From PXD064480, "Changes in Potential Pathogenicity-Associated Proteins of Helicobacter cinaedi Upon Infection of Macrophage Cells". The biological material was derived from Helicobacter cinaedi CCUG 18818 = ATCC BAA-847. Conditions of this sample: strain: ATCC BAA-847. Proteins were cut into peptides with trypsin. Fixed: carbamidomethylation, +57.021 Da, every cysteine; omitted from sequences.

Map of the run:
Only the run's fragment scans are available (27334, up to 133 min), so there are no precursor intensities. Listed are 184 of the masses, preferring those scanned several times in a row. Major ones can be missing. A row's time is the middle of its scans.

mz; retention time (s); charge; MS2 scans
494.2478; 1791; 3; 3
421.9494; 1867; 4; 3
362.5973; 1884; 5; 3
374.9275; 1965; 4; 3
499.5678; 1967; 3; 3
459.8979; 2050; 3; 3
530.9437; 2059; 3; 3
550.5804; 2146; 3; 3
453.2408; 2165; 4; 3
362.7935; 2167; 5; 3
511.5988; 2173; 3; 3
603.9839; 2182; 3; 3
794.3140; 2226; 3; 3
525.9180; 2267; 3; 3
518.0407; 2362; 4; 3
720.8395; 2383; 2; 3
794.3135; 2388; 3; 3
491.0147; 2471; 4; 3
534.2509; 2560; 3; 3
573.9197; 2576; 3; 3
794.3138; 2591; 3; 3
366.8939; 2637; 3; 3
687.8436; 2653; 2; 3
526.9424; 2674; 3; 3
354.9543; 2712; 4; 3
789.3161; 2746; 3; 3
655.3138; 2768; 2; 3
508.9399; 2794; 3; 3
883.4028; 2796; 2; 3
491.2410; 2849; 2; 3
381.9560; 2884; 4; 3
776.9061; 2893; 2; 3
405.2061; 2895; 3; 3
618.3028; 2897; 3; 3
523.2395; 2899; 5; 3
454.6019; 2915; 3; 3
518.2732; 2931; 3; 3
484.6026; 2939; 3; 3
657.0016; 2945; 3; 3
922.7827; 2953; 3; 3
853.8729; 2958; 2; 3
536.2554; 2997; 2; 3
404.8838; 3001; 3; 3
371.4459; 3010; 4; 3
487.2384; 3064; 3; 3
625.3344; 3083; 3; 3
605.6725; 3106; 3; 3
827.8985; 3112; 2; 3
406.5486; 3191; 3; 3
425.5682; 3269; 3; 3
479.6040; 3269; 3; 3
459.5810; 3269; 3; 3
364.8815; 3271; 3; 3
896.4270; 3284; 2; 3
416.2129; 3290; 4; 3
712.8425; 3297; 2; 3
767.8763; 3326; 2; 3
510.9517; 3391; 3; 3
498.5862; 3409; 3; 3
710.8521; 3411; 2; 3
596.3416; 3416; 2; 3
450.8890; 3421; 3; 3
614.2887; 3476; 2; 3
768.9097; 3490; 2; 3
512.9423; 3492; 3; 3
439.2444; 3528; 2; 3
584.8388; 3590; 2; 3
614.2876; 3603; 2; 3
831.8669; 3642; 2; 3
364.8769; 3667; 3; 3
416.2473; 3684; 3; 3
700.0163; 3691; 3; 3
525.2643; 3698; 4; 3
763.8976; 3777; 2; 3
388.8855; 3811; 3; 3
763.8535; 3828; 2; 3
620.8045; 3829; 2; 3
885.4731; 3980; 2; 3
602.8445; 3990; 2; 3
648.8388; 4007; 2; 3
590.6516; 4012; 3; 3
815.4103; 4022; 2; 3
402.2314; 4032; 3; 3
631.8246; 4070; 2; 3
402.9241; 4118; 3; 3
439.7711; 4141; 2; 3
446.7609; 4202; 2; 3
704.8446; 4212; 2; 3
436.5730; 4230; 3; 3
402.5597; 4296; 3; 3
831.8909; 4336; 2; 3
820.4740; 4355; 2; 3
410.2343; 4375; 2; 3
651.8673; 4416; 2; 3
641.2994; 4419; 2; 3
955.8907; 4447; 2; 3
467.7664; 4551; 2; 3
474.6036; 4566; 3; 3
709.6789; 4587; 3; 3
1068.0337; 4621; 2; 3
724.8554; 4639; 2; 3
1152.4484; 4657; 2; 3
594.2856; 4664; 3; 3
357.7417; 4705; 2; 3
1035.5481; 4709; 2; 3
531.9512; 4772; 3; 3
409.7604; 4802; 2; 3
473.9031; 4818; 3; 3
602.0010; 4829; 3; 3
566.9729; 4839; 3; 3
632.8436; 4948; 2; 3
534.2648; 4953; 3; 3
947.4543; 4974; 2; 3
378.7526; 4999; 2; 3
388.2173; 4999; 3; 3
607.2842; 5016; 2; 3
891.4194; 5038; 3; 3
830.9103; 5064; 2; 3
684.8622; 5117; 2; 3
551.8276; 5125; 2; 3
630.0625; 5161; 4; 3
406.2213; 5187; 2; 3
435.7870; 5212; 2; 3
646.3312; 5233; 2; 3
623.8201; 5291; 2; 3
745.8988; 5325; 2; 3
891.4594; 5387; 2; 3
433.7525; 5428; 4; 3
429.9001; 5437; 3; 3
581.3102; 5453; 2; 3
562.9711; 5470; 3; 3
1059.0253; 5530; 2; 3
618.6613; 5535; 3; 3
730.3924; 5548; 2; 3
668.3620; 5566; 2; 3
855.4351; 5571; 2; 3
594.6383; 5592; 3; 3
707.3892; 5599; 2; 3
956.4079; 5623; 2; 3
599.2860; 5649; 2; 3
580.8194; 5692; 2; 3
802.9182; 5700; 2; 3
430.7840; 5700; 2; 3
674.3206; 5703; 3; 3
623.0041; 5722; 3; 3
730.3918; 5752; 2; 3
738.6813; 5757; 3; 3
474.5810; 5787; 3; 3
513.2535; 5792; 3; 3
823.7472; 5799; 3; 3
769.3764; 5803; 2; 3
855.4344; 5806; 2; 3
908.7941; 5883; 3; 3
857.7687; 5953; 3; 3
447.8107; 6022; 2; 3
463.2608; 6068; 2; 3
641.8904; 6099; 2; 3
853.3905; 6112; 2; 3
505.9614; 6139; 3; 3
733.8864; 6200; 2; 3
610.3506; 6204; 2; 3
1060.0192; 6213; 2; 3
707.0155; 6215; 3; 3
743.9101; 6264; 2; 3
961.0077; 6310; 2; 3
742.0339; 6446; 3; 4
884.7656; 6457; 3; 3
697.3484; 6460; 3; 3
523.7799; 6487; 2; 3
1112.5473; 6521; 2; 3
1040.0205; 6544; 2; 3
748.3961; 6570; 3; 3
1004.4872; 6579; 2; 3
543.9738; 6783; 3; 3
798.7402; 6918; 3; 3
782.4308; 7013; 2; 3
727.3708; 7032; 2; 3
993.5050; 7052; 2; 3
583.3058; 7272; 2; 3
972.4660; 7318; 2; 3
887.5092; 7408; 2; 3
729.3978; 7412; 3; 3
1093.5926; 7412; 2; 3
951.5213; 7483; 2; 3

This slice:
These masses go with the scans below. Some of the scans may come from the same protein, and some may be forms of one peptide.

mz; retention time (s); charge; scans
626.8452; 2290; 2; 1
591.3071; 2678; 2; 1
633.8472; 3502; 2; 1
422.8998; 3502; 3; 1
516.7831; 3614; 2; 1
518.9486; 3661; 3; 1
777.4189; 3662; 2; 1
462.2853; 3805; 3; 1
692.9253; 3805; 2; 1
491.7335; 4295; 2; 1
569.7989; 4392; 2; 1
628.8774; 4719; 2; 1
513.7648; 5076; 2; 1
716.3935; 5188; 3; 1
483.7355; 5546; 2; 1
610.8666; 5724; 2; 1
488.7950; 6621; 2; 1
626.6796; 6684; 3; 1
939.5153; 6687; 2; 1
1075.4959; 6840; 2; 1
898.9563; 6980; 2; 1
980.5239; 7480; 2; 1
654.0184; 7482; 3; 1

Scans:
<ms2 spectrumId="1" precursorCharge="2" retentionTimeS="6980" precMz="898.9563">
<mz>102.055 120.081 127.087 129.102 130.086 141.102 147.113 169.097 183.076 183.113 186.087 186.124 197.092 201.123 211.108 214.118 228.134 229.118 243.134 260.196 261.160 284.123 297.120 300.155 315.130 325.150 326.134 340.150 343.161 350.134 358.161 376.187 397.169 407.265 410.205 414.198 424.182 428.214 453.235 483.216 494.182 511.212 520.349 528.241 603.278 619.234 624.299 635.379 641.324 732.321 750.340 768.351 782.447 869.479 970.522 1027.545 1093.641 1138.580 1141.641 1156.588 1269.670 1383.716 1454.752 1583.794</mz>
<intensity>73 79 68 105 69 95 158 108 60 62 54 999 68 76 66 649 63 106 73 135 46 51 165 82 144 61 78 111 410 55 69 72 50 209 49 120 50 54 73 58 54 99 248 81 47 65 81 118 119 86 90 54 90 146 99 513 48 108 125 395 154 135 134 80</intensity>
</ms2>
Peak identities: {"y1": 147.113, "y2": 260.196, "y3": 407.265, "y4": 520.349, "y5": 635.379, "y6": 782.447, "y7": 869.479, "y8": 970.522, "y9": 1027.545, "y10": 1156.588, "y11": 1269.670, "y12": 1383.716, "y13": 1454.752, "y14": 1583.794, "b2": 214.118, "b3": 343.161, "b4": 414.198, "b5": 528.241, "b6": 641.324, "y1-H2O": 129.102, "y1-NH3": 130.086, "y10-H2O": 1138.580, "b2-NH3": 197.092, "b3-H2O": 325.150, "b3-NH3": 326.134, "b4-NH3": 397.169, "b5-NH3": 511.212, "b6-NH3": 624.299, "a2": 186.124, "internal-AN": 186.087, "internal-VE-CO": 201.123, "internal-VE-H2O": 211.108, "internal-NL": 228.134, "internal-VE": 229.118, "internal-LE": 243.134, "internal-LF": 261.160, "internal-EAN-H2O": 297.120, "internal-VEA": 300.155, "internal-EAN": 315.130, "internal-SFD": 350.134, "internal-FDL": 376.187, "internal-EANL": 428.214, "imm E": 102.055, "imm F": 120.081}
Best match: NVEANLEGTSFDLFIK
Certainty: 0.99
Source protein: D-alanyl-D-alanine-adding enzyme (HCBAA847_0695, A0AAI8QGQ3)

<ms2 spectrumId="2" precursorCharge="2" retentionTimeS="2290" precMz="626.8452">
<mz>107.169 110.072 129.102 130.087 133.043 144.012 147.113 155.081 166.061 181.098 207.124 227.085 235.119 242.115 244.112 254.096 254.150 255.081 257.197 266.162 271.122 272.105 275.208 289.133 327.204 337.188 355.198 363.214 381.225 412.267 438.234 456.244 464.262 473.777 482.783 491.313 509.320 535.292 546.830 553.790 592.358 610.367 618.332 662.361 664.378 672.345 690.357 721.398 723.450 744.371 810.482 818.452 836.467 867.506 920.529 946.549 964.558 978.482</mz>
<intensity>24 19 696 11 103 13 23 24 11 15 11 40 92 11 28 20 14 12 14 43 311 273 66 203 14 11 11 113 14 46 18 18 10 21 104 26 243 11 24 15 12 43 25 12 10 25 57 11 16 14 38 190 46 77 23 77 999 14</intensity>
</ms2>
Peak identities: nothing assigned
Best match: unidentified

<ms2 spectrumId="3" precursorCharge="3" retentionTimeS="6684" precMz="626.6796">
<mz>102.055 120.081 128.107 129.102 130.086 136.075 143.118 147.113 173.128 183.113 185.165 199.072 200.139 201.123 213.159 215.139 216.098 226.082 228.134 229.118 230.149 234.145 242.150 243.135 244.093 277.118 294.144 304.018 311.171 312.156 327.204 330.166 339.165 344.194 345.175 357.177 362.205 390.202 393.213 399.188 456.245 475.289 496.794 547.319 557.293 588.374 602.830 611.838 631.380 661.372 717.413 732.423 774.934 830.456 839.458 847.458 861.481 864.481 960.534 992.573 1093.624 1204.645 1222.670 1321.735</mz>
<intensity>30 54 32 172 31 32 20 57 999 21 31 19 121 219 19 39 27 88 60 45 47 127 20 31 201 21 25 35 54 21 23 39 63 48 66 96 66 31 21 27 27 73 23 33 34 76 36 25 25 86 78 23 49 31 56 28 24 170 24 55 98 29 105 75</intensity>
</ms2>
Peak identities: {"y1": 147.113, "y2": 234.145, "y3": 362.205, "y4": 475.289, "y5": 588.374, "y6": 717.413, "y7": 864.481, "y8": 992.573, "y8 2+": 496.794, "y9": 1093.624, "y9 2+": 547.319, "y10": 1222.670, "y10 2+": 611.838, "y11": 1321.735, "y11 2+": 661.372, "y13 2+": 774.934, "y14 2+": 839.458, "b2": 201.123, "b3": 330.166, "b5": 557.293, "y1-H2O": 129.102, "y1-NH3": 130.086, "y3-H2O": 344.194, "y3-NH3": 345.175, "y7-NH3": 847.458, "y10-H2O 2+": 602.830, "y14-H2O 2+": 830.456, "b2-H2O": 183.113, "b3-H2O": 312.156, "a2": 173.128, "internal-IV-CO": 185.165, "internal-NI-CO": 200.139, "internal-IV": 213.159, "internal-LE-CO": 215.139, "internal-QS": 216.098, "internal-EN-H2O": 226.082, "internal-NI": 228.134, "internal-VE": 229.118, "internal-TK": 230.149, "internal-LQ": 242.150, "internal-LE": 243.135, "internal-EN": 244.093, "internal-FE": 277.118, "internal-NIV": 327.204, "internal-LEN-H2O": 339.165, "internal-LEN": 357.177, "internal-FEL": 390.202, "internal-ENIV": 456.245, "imm E": 102.055, "imm F": 120.081}
Best match: SLENIVETKFELLQSK
Certainty: 0.99
Source protein: D-alanyl-D-alanine-adding enzyme (HCBAA847_0695, A0AAI8QGQ3)

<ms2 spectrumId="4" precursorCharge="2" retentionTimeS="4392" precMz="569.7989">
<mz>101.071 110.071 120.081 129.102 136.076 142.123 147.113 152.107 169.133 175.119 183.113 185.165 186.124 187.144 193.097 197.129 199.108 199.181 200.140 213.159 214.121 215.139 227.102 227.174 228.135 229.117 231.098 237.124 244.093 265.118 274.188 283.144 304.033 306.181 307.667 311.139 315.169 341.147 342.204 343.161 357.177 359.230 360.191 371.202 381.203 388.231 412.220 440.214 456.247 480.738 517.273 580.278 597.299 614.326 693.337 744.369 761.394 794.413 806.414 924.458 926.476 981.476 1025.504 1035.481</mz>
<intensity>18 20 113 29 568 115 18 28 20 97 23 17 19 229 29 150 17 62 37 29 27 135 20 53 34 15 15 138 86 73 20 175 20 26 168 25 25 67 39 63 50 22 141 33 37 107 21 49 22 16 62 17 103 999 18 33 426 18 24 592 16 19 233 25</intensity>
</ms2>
Peak identities: {"y1": 175.119, "y2": 274.188, "y3": 388.231, "y4": 517.273, "y5": 614.326, "y5 2+": 307.667, "y6": 761.394, "y6 2+": 381.203, "y7": 924.458, "y8": 1025.504, "b2": 215.139, "y3-NH3": 371.202, "y5-NH3": 597.299, "y6-NH3": 744.369, "b2-H2O": 197.129, "b3-H2O": 360.191, "a2": 187.144, "internal-PE-CO": 199.108, "internal-PE": 227.102, "internal-TY-CO": 237.124, "internal-EN": 244.093, "internal-TY": 265.118, "internal-YF-CO": 283.144, "internal-YF": 311.139, "internal-PEN": 341.147, "internal-ENV": 343.161, "internal-PENV": 440.214, "imm F": 120.081, "imm Y": 136.076}
Best match: ITYFPENVR
Certainty: 0.99
Source protein: D-alanyl-D-alanine-adding enzyme (HCBAA847_0695, A0AAI8QGQ3)

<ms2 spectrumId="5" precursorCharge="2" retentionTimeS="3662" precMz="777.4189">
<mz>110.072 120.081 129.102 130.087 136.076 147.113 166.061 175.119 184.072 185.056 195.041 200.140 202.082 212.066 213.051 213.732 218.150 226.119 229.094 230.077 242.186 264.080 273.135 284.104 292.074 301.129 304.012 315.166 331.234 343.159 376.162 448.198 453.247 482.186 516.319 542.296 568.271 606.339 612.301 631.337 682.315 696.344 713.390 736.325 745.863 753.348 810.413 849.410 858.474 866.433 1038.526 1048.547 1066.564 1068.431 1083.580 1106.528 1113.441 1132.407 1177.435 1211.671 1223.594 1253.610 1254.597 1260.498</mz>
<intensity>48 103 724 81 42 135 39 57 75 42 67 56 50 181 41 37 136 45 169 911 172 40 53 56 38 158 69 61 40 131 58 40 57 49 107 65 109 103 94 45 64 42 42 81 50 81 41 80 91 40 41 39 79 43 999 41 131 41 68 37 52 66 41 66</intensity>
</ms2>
Peak identities: {"y1": 147.113, "y2": 218.150, "y3": 331.234, "y5": 516.319, "y6": 631.337, "y8": 858.474, "y10": 1083.580, "y10 2+": 542.296, "y11": 1211.671, "y11 2+": 606.339, "b2": 230.077, "b3": 343.159, "b7": 810.413, "b9": 1038.526, "b11": 1223.594, "b11 2+": 612.301, "y1-H2O": 129.102, "y1-NH3": 130.087, "y2-H2O": 200.140, "y10-NH3": 1066.564, "b2-H2O": 212.066, "b2-NH3": 213.051, "b4-H2O": 453.247, "b10-NH3 2+": 568.271, "a2": 202.082, "a3": 315.166, "internal-PQ": 226.119, "internal-LK": 242.186, "internal-PQNLDN": 682.315}
Best match: DNLKPQNLDNALAK
Certainty: 0.99
Source protein: D-alanyl-D-alanine-adding enzyme (HCBAA847_0695, A0AAI8QGQ3)

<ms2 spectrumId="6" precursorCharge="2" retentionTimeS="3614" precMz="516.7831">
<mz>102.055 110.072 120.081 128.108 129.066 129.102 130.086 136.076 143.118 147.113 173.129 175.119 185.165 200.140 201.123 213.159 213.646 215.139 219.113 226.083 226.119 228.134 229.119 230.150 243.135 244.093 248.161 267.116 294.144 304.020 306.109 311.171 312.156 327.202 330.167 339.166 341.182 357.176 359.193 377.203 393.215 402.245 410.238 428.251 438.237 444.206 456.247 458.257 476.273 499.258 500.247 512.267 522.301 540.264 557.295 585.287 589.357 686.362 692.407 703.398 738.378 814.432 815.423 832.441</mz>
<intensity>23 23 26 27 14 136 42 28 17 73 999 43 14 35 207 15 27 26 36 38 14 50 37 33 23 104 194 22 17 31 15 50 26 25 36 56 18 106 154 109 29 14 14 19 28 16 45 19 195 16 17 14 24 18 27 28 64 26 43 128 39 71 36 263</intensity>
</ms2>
Relative to scan 3, the neutral mass is about 845.47 Da lighter. The peaks in common include that scan's b2, b3, b5 and y1. Shifted by that mass: that scan's y9 to 248.161 (y2 here), y10 to 377.203 (y3 here), y11 to 476.273 (y4 here).
Peak identities: {"y1": 147.113, "y2": 248.161, "y3": 377.203, "y4": 476.273, "y5": 589.357, "y6": 703.398, "y7": 832.441, "b2": 201.123, "b3": 330.167, "b4": 444.206, "b5": 557.295, "y1-H2O": 129.102, "y1-NH3": 130.086, "y2-H2O": 230.150, "y3-H2O": 359.193, "y4-H2O": 458.257, "y7-H2O": 814.432, "b3-H2O": 312.156, "b5-NH3": 540.264, "a2": 173.129, "internal-IV-CO": 185.165, "internal-NI-CO": 200.140, "internal-IV": 213.159, "internal-LE-CO": 215.139, "internal-EN-H2O": 226.083, "internal-NI": 228.134, "internal-VE": 229.119, "internal-LE": 243.135, "internal-EN": 244.093, "internal-NIV": 327.202, "internal-LEN-H2O": 339.166, "internal-LEN": 357.176, "internal-ENIV": 456.247, "imm E": 102.055}
Best match: SLENIVETK
Certainty: 0.99
Source protein: D-alanyl-D-alanine-adding enzyme (HCBAA847_0695, A0AAI8QGQ3)

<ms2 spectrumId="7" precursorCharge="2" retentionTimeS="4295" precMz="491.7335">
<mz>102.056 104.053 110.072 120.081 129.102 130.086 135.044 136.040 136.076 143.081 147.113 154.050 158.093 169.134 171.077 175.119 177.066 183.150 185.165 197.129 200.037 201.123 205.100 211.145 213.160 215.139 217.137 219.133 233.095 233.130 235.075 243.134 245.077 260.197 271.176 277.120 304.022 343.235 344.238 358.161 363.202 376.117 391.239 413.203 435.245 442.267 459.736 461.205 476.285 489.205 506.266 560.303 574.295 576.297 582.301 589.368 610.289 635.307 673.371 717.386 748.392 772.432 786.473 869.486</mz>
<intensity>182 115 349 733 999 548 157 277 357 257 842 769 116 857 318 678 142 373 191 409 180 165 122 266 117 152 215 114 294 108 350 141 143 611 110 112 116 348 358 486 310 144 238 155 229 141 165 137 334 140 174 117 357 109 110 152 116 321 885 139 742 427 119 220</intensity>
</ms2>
Peak identities: {"y1": 147.113, "y2": 260.197, "y3": 391.239, "y4": 506.266, "y5": 635.307, "y6": 748.392, "b2": 235.075, "y1-H2O": 129.102, "y1-NH3": 130.086, "b2-CH4SO": 171.077, "b4-CH4SO": 413.203, "precursor-CH4SO 2+": 459.736, "internal-LED": 358.161, "internal-EDM": 376.117, "internal-LEDM": 489.205, "imm E": 102.056, "imm M": 104.053}
Best match: SM[+15.9949]LEDMLK
Certainty: 0.99
Source protein: D-alanyl-D-alanine-adding enzyme (HCBAA847_0695, A0AAI8QGQ3)

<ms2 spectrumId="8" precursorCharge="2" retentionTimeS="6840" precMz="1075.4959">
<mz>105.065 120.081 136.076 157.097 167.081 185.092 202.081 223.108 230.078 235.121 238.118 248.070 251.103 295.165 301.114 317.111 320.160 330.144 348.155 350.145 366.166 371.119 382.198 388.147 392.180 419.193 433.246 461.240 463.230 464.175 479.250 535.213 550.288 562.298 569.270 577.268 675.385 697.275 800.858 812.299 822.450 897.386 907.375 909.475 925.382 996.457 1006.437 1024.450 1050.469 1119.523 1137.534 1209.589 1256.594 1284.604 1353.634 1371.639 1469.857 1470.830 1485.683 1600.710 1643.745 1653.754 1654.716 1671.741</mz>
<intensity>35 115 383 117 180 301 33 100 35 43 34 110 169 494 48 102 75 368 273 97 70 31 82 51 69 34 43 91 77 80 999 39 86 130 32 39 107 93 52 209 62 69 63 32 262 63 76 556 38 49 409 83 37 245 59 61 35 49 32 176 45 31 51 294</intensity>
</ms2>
Peak identities: {"y2": 295.165, "y3": 382.198, "y4": 479.250, "y5": 550.288, "b2": 248.070, "b6": 697.275, "b7": 812.299, "b8": 925.382, "b9": 1024.450, "b10": 1137.534, "b10 2+": 569.270, "b11": 1284.604, "b12": 1371.639, "b13": 1485.683, "b14": 1600.710, "b14 2+": 800.858, "b15": 1671.741, "y4-H2O": 461.240, "b8-H2O": 907.375, "b9-H2O": 1006.437, "b10-H2O": 1119.523, "b12-H2O": 1353.634, "b15-NH3": 1654.716, "a8": 897.386, "a9": 996.457, "a15": 1643.745, "internal-PS-CO": 157.097, "internal-PS-H2O": 167.081, "internal-PS": 185.092, "internal-SN": 202.081, "internal-SY-CO": 223.108, "internal-ND": 230.078, "internal-PH": 235.121, "internal-SY": 251.103, "internal-NDA": 301.114, "internal-SND": 317.111, "internal-PSY-H2O": 330.144, "internal-PSY": 348.155, "internal-PHD": 350.145, "internal-SNDA": 388.147, "internal-APSY": 419.193, "internal-PHDL": 463.230, "internal-FSND": 464.175, "internal-PHDLV": 562.298, "internal-PHDLVL": 675.385, "imm F": 120.081, "imm Y": 136.076}
Best match: SCSQPHDLVLFSNDAPSYI
Certainty: 0.99
Source protein: D-alanyl-D-alanine-adding enzyme (HCBAA847_0695, A0AAI8QGQ3)

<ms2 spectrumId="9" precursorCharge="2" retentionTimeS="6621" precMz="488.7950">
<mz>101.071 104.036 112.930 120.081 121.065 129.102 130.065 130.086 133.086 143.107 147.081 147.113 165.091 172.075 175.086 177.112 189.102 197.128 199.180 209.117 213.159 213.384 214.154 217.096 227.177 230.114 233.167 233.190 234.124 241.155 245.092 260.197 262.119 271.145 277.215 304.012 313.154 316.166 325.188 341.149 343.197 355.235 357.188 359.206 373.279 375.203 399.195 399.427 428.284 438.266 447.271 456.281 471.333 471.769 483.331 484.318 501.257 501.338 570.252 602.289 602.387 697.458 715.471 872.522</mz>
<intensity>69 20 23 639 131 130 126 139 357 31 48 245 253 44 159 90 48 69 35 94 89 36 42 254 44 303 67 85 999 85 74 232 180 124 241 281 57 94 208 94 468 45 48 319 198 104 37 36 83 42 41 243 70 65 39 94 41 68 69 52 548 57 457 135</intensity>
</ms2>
Peak identities: {"y1": 147.113, "y2": 260.197, "y3": 373.279, "y4": 501.338, "y5": 602.387, "y6": 715.471, "b2": 262.119, "b3": 375.203, "y1-H2O": 129.102, "y1-NH3": 130.086, "y4-H2O": 483.331, "y4-NH3": 484.318, "y6-H2O": 697.458, "b2-NH3": 245.092, "b3-H2O": 357.188, "a2": 234.124, "internal-IL-CO": 199.180, "internal-IL": 227.177, "internal-TQ": 230.114, "internal-LTQ-H2O": 325.188, "internal-LTQ": 343.197, "internal-QIL": 355.235, "internal-LTQI": 456.281, "imm Q": 101.071, "imm F": 120.081}
Best match: NFLTQILK
Certainty: 0.99
Source protein: D-alanyl-D-alanine-adding enzyme (HCBAA847_0695, A0AAI8QGQ3)

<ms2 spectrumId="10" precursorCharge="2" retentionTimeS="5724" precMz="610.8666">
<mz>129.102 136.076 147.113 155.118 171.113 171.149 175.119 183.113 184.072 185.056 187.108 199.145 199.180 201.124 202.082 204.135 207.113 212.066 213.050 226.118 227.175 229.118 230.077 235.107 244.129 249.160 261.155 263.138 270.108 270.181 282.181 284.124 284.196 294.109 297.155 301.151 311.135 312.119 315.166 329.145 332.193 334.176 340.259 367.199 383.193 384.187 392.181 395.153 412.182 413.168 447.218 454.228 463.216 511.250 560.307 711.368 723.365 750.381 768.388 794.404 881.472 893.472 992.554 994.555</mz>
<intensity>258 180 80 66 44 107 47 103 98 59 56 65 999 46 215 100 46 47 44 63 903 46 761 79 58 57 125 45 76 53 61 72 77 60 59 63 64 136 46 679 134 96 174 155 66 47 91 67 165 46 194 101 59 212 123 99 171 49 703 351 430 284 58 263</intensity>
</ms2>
Peak identities: {"y1": 147.113, "y2": 204.135, "y3": 367.199, "y4": 454.228, "y5": 511.250, "y7": 711.368, "y8": 768.388, "y9": 881.472, "y10": 994.555, "b2": 227.175, "b3": 340.259, "y1-H2O": 129.102, "y2-NH3": 187.108, "y8-H2O": 750.381, "a2": 199.180, "internal-IG": 171.113, "internal-VT-H2O": 183.113, "internal-VT": 201.124, "internal-IGV": 270.181, "internal-IIG": 284.196, "internal-GVTG": 315.166, "imm Y": 136.076}
Best match: LIIIGVTGSYGK
Certainty: 0.99
Source protein: D-alanyl-D-alanine-adding enzyme (HCBAA847_0695, A0AAI8QGQ3)

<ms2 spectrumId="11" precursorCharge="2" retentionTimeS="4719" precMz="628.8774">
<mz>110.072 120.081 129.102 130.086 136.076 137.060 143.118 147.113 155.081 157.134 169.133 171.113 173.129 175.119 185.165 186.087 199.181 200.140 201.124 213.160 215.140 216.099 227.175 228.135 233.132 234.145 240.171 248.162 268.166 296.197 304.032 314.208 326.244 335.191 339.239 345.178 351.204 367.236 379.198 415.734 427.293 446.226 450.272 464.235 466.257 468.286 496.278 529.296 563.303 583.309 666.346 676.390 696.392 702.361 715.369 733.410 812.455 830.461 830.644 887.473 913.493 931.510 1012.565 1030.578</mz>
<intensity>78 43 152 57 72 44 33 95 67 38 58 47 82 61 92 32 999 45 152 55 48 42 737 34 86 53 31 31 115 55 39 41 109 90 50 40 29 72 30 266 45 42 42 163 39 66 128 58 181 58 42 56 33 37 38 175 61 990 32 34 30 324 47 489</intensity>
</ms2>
Peak identities: {"y1": 147.113, "y2": 248.162, "y3": 335.191, "y4": 464.235, "y5": 563.303, "y6": 676.390, "y7": 733.410, "y8": 830.461, "y8 2+": 415.734, "y9": 931.510, "y9 2+": 466.257, "y10": 1030.578, "b2": 227.175, "b3": 326.244, "b4": 427.293, "y1-H2O": 129.102, "y1-NH3": 130.086, "y4-H2O": 446.226, "y8-H2O": 812.455, "y9-H2O": 913.493, "y10-H2O": 1012.565, "a2": 199.181, "internal-GI-CO": 143.118, "internal-PG": 155.081, "internal-GI": 171.113, "internal-VT-CO": 173.129, "internal-IV-CO": 185.165, "internal-VT": 201.124, "internal-IV": 213.160, "internal-PGI": 268.166, "internal-IVT-H2O": 296.197, "internal-IVT": 314.208, "internal-PGIV": 367.236, "internal-PGIVE": 496.278, "internal-PGIVES": 583.309}
Best match: IIVTPGIVESTK
Certainty: 0.99
Source protein: D-alanyl-D-alanine-adding enzyme (HCBAA847_0695, A0AAI8QGQ3)

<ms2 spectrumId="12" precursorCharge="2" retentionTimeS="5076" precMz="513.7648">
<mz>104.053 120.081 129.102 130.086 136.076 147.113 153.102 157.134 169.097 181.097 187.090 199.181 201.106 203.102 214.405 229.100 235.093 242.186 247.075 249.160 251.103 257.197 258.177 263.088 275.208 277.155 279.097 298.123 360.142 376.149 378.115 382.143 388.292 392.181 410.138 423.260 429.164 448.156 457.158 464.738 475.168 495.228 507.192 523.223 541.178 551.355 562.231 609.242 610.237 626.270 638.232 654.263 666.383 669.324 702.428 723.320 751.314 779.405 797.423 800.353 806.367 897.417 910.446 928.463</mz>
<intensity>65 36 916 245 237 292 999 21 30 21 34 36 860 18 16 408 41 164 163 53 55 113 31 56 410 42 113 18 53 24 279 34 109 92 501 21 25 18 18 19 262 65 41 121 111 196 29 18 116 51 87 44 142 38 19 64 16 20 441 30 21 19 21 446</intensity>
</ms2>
Peak identities: nothing assigned
Best match: unassigned

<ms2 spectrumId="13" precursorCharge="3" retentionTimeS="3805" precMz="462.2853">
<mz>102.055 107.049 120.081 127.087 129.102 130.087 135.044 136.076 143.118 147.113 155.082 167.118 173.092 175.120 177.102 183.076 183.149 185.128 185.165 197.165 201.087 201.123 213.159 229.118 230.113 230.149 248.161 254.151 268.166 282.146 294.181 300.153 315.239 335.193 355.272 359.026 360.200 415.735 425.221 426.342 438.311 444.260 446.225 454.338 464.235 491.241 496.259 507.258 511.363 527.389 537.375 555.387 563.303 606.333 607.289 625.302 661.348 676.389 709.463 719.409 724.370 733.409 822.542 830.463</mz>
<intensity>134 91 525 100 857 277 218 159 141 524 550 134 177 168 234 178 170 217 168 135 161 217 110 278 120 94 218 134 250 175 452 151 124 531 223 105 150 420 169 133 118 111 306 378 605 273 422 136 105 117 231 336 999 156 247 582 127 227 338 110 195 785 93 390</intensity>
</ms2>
Against scan 11, the neutral mass is about 128.09 Da heavier. The peaks in common include that scan's y2, y3, y4, y5, y6, y7, y8 and y8 2+. Shifted by that mass: that scan's b2 to 355.272 (b3 here), b3 to 454.338 (b4 here), b4 to 555.387 (b5 here).
Peak identities: {"y1": 147.113, "y2": 248.161, "y3": 335.193, "y4": 464.235, "y5": 563.303, "y6": 676.389, "y7": 733.409, "y8": 830.463, "y8 2+": 415.735, "b3": 355.272, "b4": 454.338, "b5": 555.387, "b7": 709.463, "b8": 822.542, "y1-H2O": 129.102, "y1-NH3": 130.087, "y2-H2O": 230.149, "y4-H2O": 446.225, "b5-H2O": 537.375, "a4": 426.342, "a5": 527.389, "internal-PG-CO": 127.087, "internal-PG": 155.082, "internal-IV-CO": 185.165, "internal-VT": 201.123, "internal-IV": 213.159, "internal-VE": 229.118, "internal-PGI": 268.166, "imm E": 102.055}
Best match: KIIVTPGIVESTK
Certainty: 0.99
Source protein: D-alanyl-D-alanine-adding enzyme (HCBAA847_0695, A0AAI8QGQ3)
Another precursor seems to contribute: EAVEAMFK, charge 2, m/z 462.73; its peaks: b2 201.087, y2 294.181, b3 300.153, y3 425.221, y4 496.259, y5 625.302, y6 724.370

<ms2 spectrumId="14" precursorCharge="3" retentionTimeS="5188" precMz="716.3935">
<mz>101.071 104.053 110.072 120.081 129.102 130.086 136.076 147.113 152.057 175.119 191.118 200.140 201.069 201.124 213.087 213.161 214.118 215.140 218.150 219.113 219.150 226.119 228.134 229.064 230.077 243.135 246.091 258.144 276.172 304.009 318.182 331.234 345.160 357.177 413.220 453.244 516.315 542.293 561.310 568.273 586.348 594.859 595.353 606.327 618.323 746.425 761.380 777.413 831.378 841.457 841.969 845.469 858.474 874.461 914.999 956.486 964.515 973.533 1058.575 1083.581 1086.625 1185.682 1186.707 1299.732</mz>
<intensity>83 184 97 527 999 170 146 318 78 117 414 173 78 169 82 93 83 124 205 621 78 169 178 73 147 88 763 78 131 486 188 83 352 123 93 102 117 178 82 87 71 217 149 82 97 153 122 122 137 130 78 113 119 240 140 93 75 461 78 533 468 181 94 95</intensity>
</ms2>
Peak identities: {"y1": 147.113, "y2": 218.150, "y3": 331.234, "y5": 516.315, "y8": 858.474, "y10": 1083.581, "y10 2+": 542.293, "y14 2+": 777.413, "y16 2+": 914.999, "b2": 219.113, "b3": 318.182, "y1-H2O": 129.102, "y1-NH3": 130.086, "y2-H2O": 200.140, "y2-NH3": 201.124, "a2": 191.118, "internal-PQNL": 453.244, "internal-PQNLD": 568.273, "imm Q": 101.071, "imm F": 120.081}
Best match: AFVFKDNLKPQNLDNALAK at M+1
Certainty: 0.99
Source protein: D-alanyl-D-alanine-adding enzyme (HCBAA847_0695, A0AAI8QGQ3)

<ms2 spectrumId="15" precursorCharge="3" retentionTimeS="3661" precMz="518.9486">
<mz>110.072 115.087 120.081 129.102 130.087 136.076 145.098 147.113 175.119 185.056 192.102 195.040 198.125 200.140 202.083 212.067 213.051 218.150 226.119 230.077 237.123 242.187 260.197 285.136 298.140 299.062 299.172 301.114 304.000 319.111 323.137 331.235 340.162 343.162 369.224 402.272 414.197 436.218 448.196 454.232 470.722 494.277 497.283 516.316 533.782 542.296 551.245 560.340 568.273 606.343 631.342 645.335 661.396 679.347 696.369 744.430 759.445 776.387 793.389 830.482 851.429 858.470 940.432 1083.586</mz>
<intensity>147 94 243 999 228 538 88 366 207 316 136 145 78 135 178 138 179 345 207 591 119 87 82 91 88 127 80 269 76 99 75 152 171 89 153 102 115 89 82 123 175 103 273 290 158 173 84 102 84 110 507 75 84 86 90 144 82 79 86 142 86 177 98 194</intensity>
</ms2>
Peak identities: {"y1": 147.113, "y2": 218.150, "y3": 331.235, "y4": 402.272, "y5": 516.316, "y6": 631.342, "y7": 744.430, "y8": 858.470, "y10": 1083.586, "y10 2+": 542.296, "y11 2+": 606.343, "b2": 230.077, "b3": 343.162, "b6": 696.369, "y1-H2O": 129.102, "y1-NH3": 130.087, "y2-H2O": 200.140, "y10-NH3 2+": 533.782, "b2-H2O": 212.067, "b2-NH3": 213.051, "b4-NH3": 454.232, "b6-NH3": 679.347, "b7-NH3": 793.389, "b10-NH3 2+": 568.273, "a2": 202.083, "internal-PQ-CO": 198.125, "internal-PQ": 226.119, "internal-LK": 242.187, "internal-NAL": 299.172, "internal-DNA": 301.114, "internal-PQN": 340.162, "internal-LDNA": 414.197}
Best match: DNLKPQNLDNALAK at M+1
Certainty: 0.99
Source protein: D-alanyl-D-alanine-adding enzyme (HCBAA847_0695, A0AAI8QGQ3)

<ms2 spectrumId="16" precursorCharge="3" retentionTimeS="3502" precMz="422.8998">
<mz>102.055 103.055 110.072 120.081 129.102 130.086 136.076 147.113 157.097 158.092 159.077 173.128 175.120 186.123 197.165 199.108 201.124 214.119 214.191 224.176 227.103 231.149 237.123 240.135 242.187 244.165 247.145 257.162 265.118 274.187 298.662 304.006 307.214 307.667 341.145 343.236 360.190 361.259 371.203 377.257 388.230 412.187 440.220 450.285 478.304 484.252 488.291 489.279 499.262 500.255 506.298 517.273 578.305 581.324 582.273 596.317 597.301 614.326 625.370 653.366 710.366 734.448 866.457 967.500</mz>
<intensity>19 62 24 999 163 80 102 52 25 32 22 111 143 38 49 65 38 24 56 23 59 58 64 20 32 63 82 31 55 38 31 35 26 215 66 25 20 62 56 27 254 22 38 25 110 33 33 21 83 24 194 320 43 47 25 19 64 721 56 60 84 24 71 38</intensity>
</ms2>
Against scan 4, the neutral mass is about 128.09 Da heavier. The peaks in common include scan 4's y1, y2, y3, y4, y5 and y5 2+. Shifted by that mass: scan 4's b2 to 343.236 (b3 here).
Peak identities: {"y1": 175.120, "y2": 274.187, "y3": 388.230, "y4": 517.273, "y5": 614.326, "y5 2+": 307.667, "b2": 242.187, "b3": 343.236, "b4": 506.298, "b5": 653.366, "y1-NH3": 158.092, "y2-NH3": 257.162, "y3-NH3": 371.203, "y4-H2O": 499.262, "y5-H2O": 596.317, "y5-NH3": 597.301, "y5-H2O 2+": 298.662, "b2-H2O": 224.176, "b4-H2O": 488.291, "a2": 214.191, "a4": 478.304, "a5": 625.370, "internal-NV-CO": 186.123, "internal-PE-CO": 199.108, "internal-NV": 214.119, "internal-PE": 227.103, "internal-TY-CO": 237.123, "internal-TY": 265.118, "internal-PEN": 341.145, "internal-TYF": 412.187, "imm E": 102.055, "imm F": 120.081, "imm Y": 136.076}
Best match: KITYFPENVR
Certainty: 0.99
Source protein: D-alanyl-D-alanine-adding enzyme (HCBAA847_0695, A0AAI8QGQ3)

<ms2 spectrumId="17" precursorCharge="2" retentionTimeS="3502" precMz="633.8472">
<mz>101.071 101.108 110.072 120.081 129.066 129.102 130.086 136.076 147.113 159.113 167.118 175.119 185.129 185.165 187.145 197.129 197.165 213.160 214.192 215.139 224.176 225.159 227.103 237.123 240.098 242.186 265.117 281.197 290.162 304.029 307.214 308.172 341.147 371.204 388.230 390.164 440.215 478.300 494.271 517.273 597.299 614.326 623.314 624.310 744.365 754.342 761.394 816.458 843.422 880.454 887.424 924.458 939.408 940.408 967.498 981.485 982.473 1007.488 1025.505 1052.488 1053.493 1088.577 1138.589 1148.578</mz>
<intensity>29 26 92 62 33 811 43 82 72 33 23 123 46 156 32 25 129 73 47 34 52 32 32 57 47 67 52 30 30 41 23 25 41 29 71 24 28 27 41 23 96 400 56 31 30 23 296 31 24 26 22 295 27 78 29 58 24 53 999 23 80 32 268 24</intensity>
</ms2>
Same neutral mass as scan 16, at another charge and at about the same time. Shared peaks include that scan's b2, y1, y3, y4 and y5.
Peak identities: {"y1": 175.119, "y3": 388.230, "y4": 517.273, "y5": 614.326, "y6": 761.394, "y7": 924.458, "y8": 1025.505, "y9": 1138.589, "b2": 242.186, "y3-NH3": 371.204, "y5-NH3": 597.299, "y6-NH3": 744.365, "y8-H2O": 1007.488, "b2-H2O": 224.176, "b2-NH3": 225.159, "a1": 101.108, "a2": 214.192, "internal-IT-CO": 187.145, "internal-IT-H2O": 197.129, "internal-IT": 215.139, "internal-PE": 227.103, "internal-TY-CO": 237.123, "internal-TY": 265.117, "internal-PEN": 341.147, "internal-PENV": 440.215, "imm F": 120.081, "imm Y": 136.076}
Best match: KITYFPENVR
Certainty: 0.99
Source protein: D-alanyl-D-alanine-adding enzyme (HCBAA847_0695, A0AAI8QGQ3)

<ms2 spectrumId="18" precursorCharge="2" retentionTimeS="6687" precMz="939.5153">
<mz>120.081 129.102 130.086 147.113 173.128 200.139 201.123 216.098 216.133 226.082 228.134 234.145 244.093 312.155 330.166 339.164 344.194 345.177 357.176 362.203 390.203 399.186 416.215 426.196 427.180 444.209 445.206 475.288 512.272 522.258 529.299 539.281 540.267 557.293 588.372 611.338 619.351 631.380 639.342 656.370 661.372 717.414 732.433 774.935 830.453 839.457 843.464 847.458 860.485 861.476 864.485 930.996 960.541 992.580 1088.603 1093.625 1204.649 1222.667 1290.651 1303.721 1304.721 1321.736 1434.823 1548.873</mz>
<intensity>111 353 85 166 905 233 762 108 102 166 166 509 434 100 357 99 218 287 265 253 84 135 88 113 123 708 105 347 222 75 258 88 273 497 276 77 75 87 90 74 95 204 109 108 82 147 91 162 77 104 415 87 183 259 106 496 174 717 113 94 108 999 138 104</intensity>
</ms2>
The same neutral mass as scan 3, in a different charge state and at about the same time. Shared peaks include that scan's y7, y8, y9, y10, y11, y11 2+, y13 2+ and y14 2+.
Peak identities: {"y1": 147.113, "y2": 234.145, "y3": 362.203, "y4": 475.288, "y5": 588.372, "y6": 717.414, "y7": 864.485, "y8": 992.580, "y9": 1093.625, "y10": 1222.667, "y11": 1321.736, "y11 2+": 661.372, "y12": 1434.823, "y13": 1548.873, "y13 2+": 774.935, "y14 2+": 839.457, "b2": 201.123, "b3": 330.166, "b4": 444.209, "b5": 557.293, "b11": 1290.651, "y1-H2O": 129.102, "y1-NH3": 130.086, "y2-H2O": 216.133, "y3-H2O": 344.194, "y3-NH3": 345.177, "y7-NH3": 847.458, "y10-H2O": 1204.649, "y11-H2O": 1303.721, "y11-NH3": 1304.721, "y14-H2O 2+": 830.453, "b3-H2O": 312.155, "b4-H2O": 426.196, "b4-NH3": 427.180, "b5-H2O": 539.281, "b5-NH3": 540.267, "a2": 173.128, "a4": 416.215, "a5": 529.299, "precursor-NH3 2+": 930.996, "internal-NI-CO": 200.139, "internal-QS": 216.098, "internal-EN-H2O": 226.082, "internal-NI": 228.134, "internal-EN": 244.093, "internal-LEN-H2O": 339.164, "internal-LEN": 357.176, "internal-FEL": 390.203, "imm F": 120.081}
Best match: SLENIVETKFELLQSK
Certainty: 0.99
Source protein: D-alanyl-D-alanine-adding enzyme (HCBAA847_0695, A0AAI8QGQ3)

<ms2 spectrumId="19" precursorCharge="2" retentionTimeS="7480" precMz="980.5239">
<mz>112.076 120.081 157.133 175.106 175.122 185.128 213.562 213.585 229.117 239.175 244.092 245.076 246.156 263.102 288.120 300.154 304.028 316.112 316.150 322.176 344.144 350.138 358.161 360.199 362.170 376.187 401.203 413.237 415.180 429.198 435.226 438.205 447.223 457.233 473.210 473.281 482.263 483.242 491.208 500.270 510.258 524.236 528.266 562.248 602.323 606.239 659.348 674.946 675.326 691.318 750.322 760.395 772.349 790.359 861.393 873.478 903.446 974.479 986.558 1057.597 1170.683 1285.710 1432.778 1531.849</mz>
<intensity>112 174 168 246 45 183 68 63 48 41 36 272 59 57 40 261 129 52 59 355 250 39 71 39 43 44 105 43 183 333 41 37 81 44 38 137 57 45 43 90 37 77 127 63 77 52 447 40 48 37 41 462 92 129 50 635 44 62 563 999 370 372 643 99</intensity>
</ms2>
Peak identities: {"y2": 246.156, "y3": 360.199, "y4": 473.281, "y5": 602.323, "y6": 659.348, "y7": 760.395, "y8": 873.478, "y9": 986.558, "y10": 1057.597, "y11": 1170.683, "y12": 1285.710, "y13": 1432.778, "y14": 1531.849, "b2": 185.128, "b3": 300.154, "b4": 429.198, "b5": 528.266, "b6": 675.326, "b7": 790.359, "b8": 903.446, "b9": 974.479, "b5-H2O": 510.258, "b7-H2O": 772.349, "a2": 157.133, "a4": 401.203, "a5": 500.270, "internal-ID": 229.117, "internal-DE": 245.076, "internal-FD": 263.102, "internal-TGE": 288.120, "internal-DEV": 344.144, "internal-IDE": 358.161, "internal-VFD": 362.170, "internal-EVF": 376.187, "internal-DIAI": 413.237, "internal-FDIA": 447.223, "imm F": 120.081}
Best match: AIDEVFDIAIITGELNAR
Certainty: 0.99
Source protein: D-alanyl-D-alanine-adding enzyme (HCBAA847_0695, A0AAI8QGQ3)

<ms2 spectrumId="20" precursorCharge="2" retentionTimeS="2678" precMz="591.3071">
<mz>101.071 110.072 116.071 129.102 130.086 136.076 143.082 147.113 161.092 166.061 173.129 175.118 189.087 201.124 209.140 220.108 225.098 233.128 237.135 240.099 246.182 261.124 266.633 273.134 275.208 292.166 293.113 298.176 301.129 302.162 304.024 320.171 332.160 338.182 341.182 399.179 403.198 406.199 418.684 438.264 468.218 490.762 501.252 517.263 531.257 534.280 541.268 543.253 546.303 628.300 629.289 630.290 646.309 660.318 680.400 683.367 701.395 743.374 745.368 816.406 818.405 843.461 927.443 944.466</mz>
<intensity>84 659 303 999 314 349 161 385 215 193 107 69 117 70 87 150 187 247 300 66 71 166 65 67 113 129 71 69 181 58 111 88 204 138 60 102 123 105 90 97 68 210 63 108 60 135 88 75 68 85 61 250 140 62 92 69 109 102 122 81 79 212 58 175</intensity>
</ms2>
Peak identities: {"y1": 147.113, "y2": 246.182, "y4": 546.303, "y5": 683.367, "y7": 944.466, "y8 2+": 541.268, "b2": 237.135, "b7 2+": 468.218, "y1-H2O": 129.102, "y1-NH3": 130.086, "y7-NH3": 927.443, "a2": 209.140, "internal-HNF": 399.179, "imm H": 110.072}
Best match: VHNFHWNVK at M+1
Certainty: 0.90
Source protein: Ferritin-like protein (napA, A0AAI8MLH8)

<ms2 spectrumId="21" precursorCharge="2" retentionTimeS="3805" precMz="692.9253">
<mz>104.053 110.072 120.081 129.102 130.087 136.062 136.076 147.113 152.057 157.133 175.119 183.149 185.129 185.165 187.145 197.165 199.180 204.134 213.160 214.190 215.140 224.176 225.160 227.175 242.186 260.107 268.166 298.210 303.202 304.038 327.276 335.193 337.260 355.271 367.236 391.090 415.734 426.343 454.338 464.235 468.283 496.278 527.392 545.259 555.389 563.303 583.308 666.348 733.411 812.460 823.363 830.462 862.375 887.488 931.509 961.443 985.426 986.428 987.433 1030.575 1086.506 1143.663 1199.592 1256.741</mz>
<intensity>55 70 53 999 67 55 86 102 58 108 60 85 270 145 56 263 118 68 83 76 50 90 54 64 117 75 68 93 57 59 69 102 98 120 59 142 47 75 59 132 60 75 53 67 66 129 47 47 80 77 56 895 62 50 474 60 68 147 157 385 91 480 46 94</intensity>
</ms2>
Same neutral mass as scan 13, at another charge and at about the same time. Shared peaks include that scan's b5, y1, y3, y4, y5, y7, y8 and y8 2+.
Peak identities: {"y1": 147.113, "y3": 335.193, "y4": 464.235, "y5": 563.303, "y7": 733.411, "y8": 830.462, "y8 2+": 415.734, "y9": 931.509, "y10": 1030.575, "y11": 1143.663, "y12": 1256.741, "b2": 242.186, "b3": 355.271, "b4": 454.338, "b5": 555.389, "y1-H2O": 129.102, "y1-NH3": 130.087, "b2-H2O": 224.176, "b2-NH3": 225.160, "b3-H2O": 337.260, "a2": 214.190, "a3": 327.276, "a4": 426.343, "a5": 527.392, "internal-IV-CO": 185.165, "internal-II-CO": 199.180, "internal-IV": 213.160, "internal-II": 227.175, "internal-PGI": 268.166, "internal-PGIV": 367.236, "internal-PGIVE": 496.278, "internal-PGIVES": 583.308}
Best match: KIIVTPGIVESTK
Certainty: 0.99
Source protein: D-alanyl-D-alanine-adding enzyme (HCBAA847_0695, A0AAI8QGQ3)

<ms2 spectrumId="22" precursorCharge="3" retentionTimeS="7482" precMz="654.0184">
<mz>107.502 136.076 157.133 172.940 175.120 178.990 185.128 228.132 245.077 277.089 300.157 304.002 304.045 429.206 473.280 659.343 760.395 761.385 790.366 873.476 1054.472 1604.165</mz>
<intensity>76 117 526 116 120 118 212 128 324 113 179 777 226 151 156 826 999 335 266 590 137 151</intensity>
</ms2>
Same neutral mass as scan 19, in a different charge state and at about the same time. Recurring here: scan 19's b2, b3, b4, b7, y4, y6, y7 and y8.
Peak identities: {"y1": 175.120, "y4": 473.280, "y6": 659.343, "y7": 760.395, "y8": 873.476, "b2": 185.128, "b3": 300.157, "b4": 429.206, "b7": 790.366, "a2": 157.133, "internal-LN": 228.132, "internal-DE": 245.077}
Best match: AIDEVFDIAIITGELNAR
Certainty: 0.99
Source protein: D-alanyl-D-alanine-adding enzyme (HCBAA847_0695, A0AAI8QGQ3)

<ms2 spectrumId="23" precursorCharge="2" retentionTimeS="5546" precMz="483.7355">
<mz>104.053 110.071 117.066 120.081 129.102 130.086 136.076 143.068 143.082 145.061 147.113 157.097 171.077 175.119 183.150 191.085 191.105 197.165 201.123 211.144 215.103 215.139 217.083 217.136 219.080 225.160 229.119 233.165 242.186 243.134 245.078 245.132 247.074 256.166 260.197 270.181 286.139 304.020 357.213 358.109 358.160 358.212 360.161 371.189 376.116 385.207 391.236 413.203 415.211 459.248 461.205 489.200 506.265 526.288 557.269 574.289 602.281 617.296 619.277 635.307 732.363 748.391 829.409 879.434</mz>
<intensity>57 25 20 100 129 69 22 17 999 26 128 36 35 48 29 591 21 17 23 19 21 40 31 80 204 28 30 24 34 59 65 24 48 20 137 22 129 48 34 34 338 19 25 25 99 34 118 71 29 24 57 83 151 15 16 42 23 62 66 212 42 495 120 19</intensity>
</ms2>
Relative to scan 7, the neutral mass is about 16.00 Da lighter. Shared peaks include scan 7's y1, y2, y3, y4, y5 and y6. Shifted by that mass: that scan's b2 to 219.080.
Peak identities: {"y1": 147.113, "y2": 260.197, "y3": 391.236, "y4": 506.265, "y5": 635.307, "y6": 748.391, "y7": 879.434, "b2": 219.080, "b4": 461.205, "y1-H2O": 129.102, "y1-NH3": 130.086, "y2-H2O": 242.186, "y5-H2O": 617.296, "a2": 191.085, "internal-LE-CO": 215.139, "internal-ED-CO": 217.083, "internal-ML-CO": 217.136, "internal-LE": 243.134, "internal-ED": 245.078, "internal-ML": 245.132, "internal-DM": 247.074, "internal-EDM-H2O": 358.109, "internal-LED": 358.160, "internal-DML": 360.161, "internal-EDM": 376.116, "internal-MLED": 489.200, "imm M": 104.053}
Best match: SMLEDMLK
Certainty: 0.99
Source protein: D-alanyl-D-alanine-adding enzyme (HCBAA847_0695, A0AAI8QGQ3)
Another precursor seems to contribute: SGSEFLPLCFHR, charge 3, m/z 483.90; its peaks: b2 145.061, y1 175.119, y3 459.248, y4 619.277, y5 732.363, y6 829.409

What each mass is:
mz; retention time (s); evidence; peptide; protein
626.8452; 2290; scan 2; unlabelled; -
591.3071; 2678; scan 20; VHNFHWNVK at M+1; napA
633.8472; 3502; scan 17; KITYFPENVR; D-alanyl-D-alanine-adding enzyme (A0AAI8QGQ3)
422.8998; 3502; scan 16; KITYFPENVR; D-alanyl-D-alanine-adding enzyme (A0AAI8QGQ3)
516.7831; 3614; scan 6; SLENIVETK; D-alanyl-D-alanine-adding enzyme (A0AAI8QGQ3)
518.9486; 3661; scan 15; DNLKPQNLDNALAK at M+1; D-alanyl-D-alanine-adding enzyme (A0AAI8QGQ3)
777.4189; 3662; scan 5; DNLKPQNLDNALAK; D-alanyl-D-alanine-adding enzyme (A0AAI8QGQ3)
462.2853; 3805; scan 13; KIIVTPGIVESTK; D-alanyl-D-alanine-adding enzyme (A0AAI8QGQ3)
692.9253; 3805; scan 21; KIIVTPGIVESTK; D-alanyl-D-alanine-adding enzyme (A0AAI8QGQ3)
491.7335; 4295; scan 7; SM[+15.9949]LEDMLK; D-alanyl-D-alanine-adding enzyme (A0AAI8QGQ3)
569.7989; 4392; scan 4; ITYFPENVR; D-alanyl-D-alanine-adding enzyme (A0AAI8QGQ3)
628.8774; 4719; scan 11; IIVTPGIVESTK; D-alanyl-D-alanine-adding enzyme (A0AAI8QGQ3)
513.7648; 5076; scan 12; unlabelled; -
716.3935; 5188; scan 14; AFVFKDNLKPQNLDNALAK at M+1; D-alanyl-D-alanine-adding enzyme (A0AAI8QGQ3)
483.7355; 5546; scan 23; SMLEDMLK; D-alanyl-D-alanine-adding enzyme (A0AAI8QGQ3)
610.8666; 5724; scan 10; LIIIGVTGSYGK; D-alanyl-D-alanine-adding enzyme (A0AAI8QGQ3)
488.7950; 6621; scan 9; NFLTQILK; D-alanyl-D-alanine-adding enzyme (A0AAI8QGQ3)
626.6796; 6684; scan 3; SLENIVETKFELLQSK; D-alanyl-D-alanine-adding enzyme (A0AAI8QGQ3)
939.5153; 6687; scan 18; SLENIVETKFELLQSK; D-alanyl-D-alanine-adding enzyme (A0AAI8QGQ3)
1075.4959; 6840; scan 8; SCSQPHDLVLFSNDAPSYI; D-alanyl-D-alanine-adding enzyme (A0AAI8QGQ3)
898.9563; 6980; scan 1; NVEANLEGTSFDLFIK; D-alanyl-D-alanine-adding enzyme (A0AAI8QGQ3)
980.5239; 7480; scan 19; AIDEVFDIAIITGELNAR; D-alanyl-D-alanine-adding enzyme (A0AAI8QGQ3)
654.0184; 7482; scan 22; AIDEVFDIAIITGELNAR; D-alanyl-D-alanine-adding enzyme (A0AAI8QGQ3)

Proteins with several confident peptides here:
- Scans 1, 3, 4, 5, 6, 7, 8, 9, 10, 11, 13, 14, 15, 16, 17, 18, 19, 21, 22 and 23: 14 peptides of D-alanyl-D-alanine-adding enzyme (HCBAA847_0695, A0AAI8QGQ3). These scans cover residues 165-176, 181-188, 260-275, 280-324, 410-422, 431-448 and 466-492 of its 492 residues.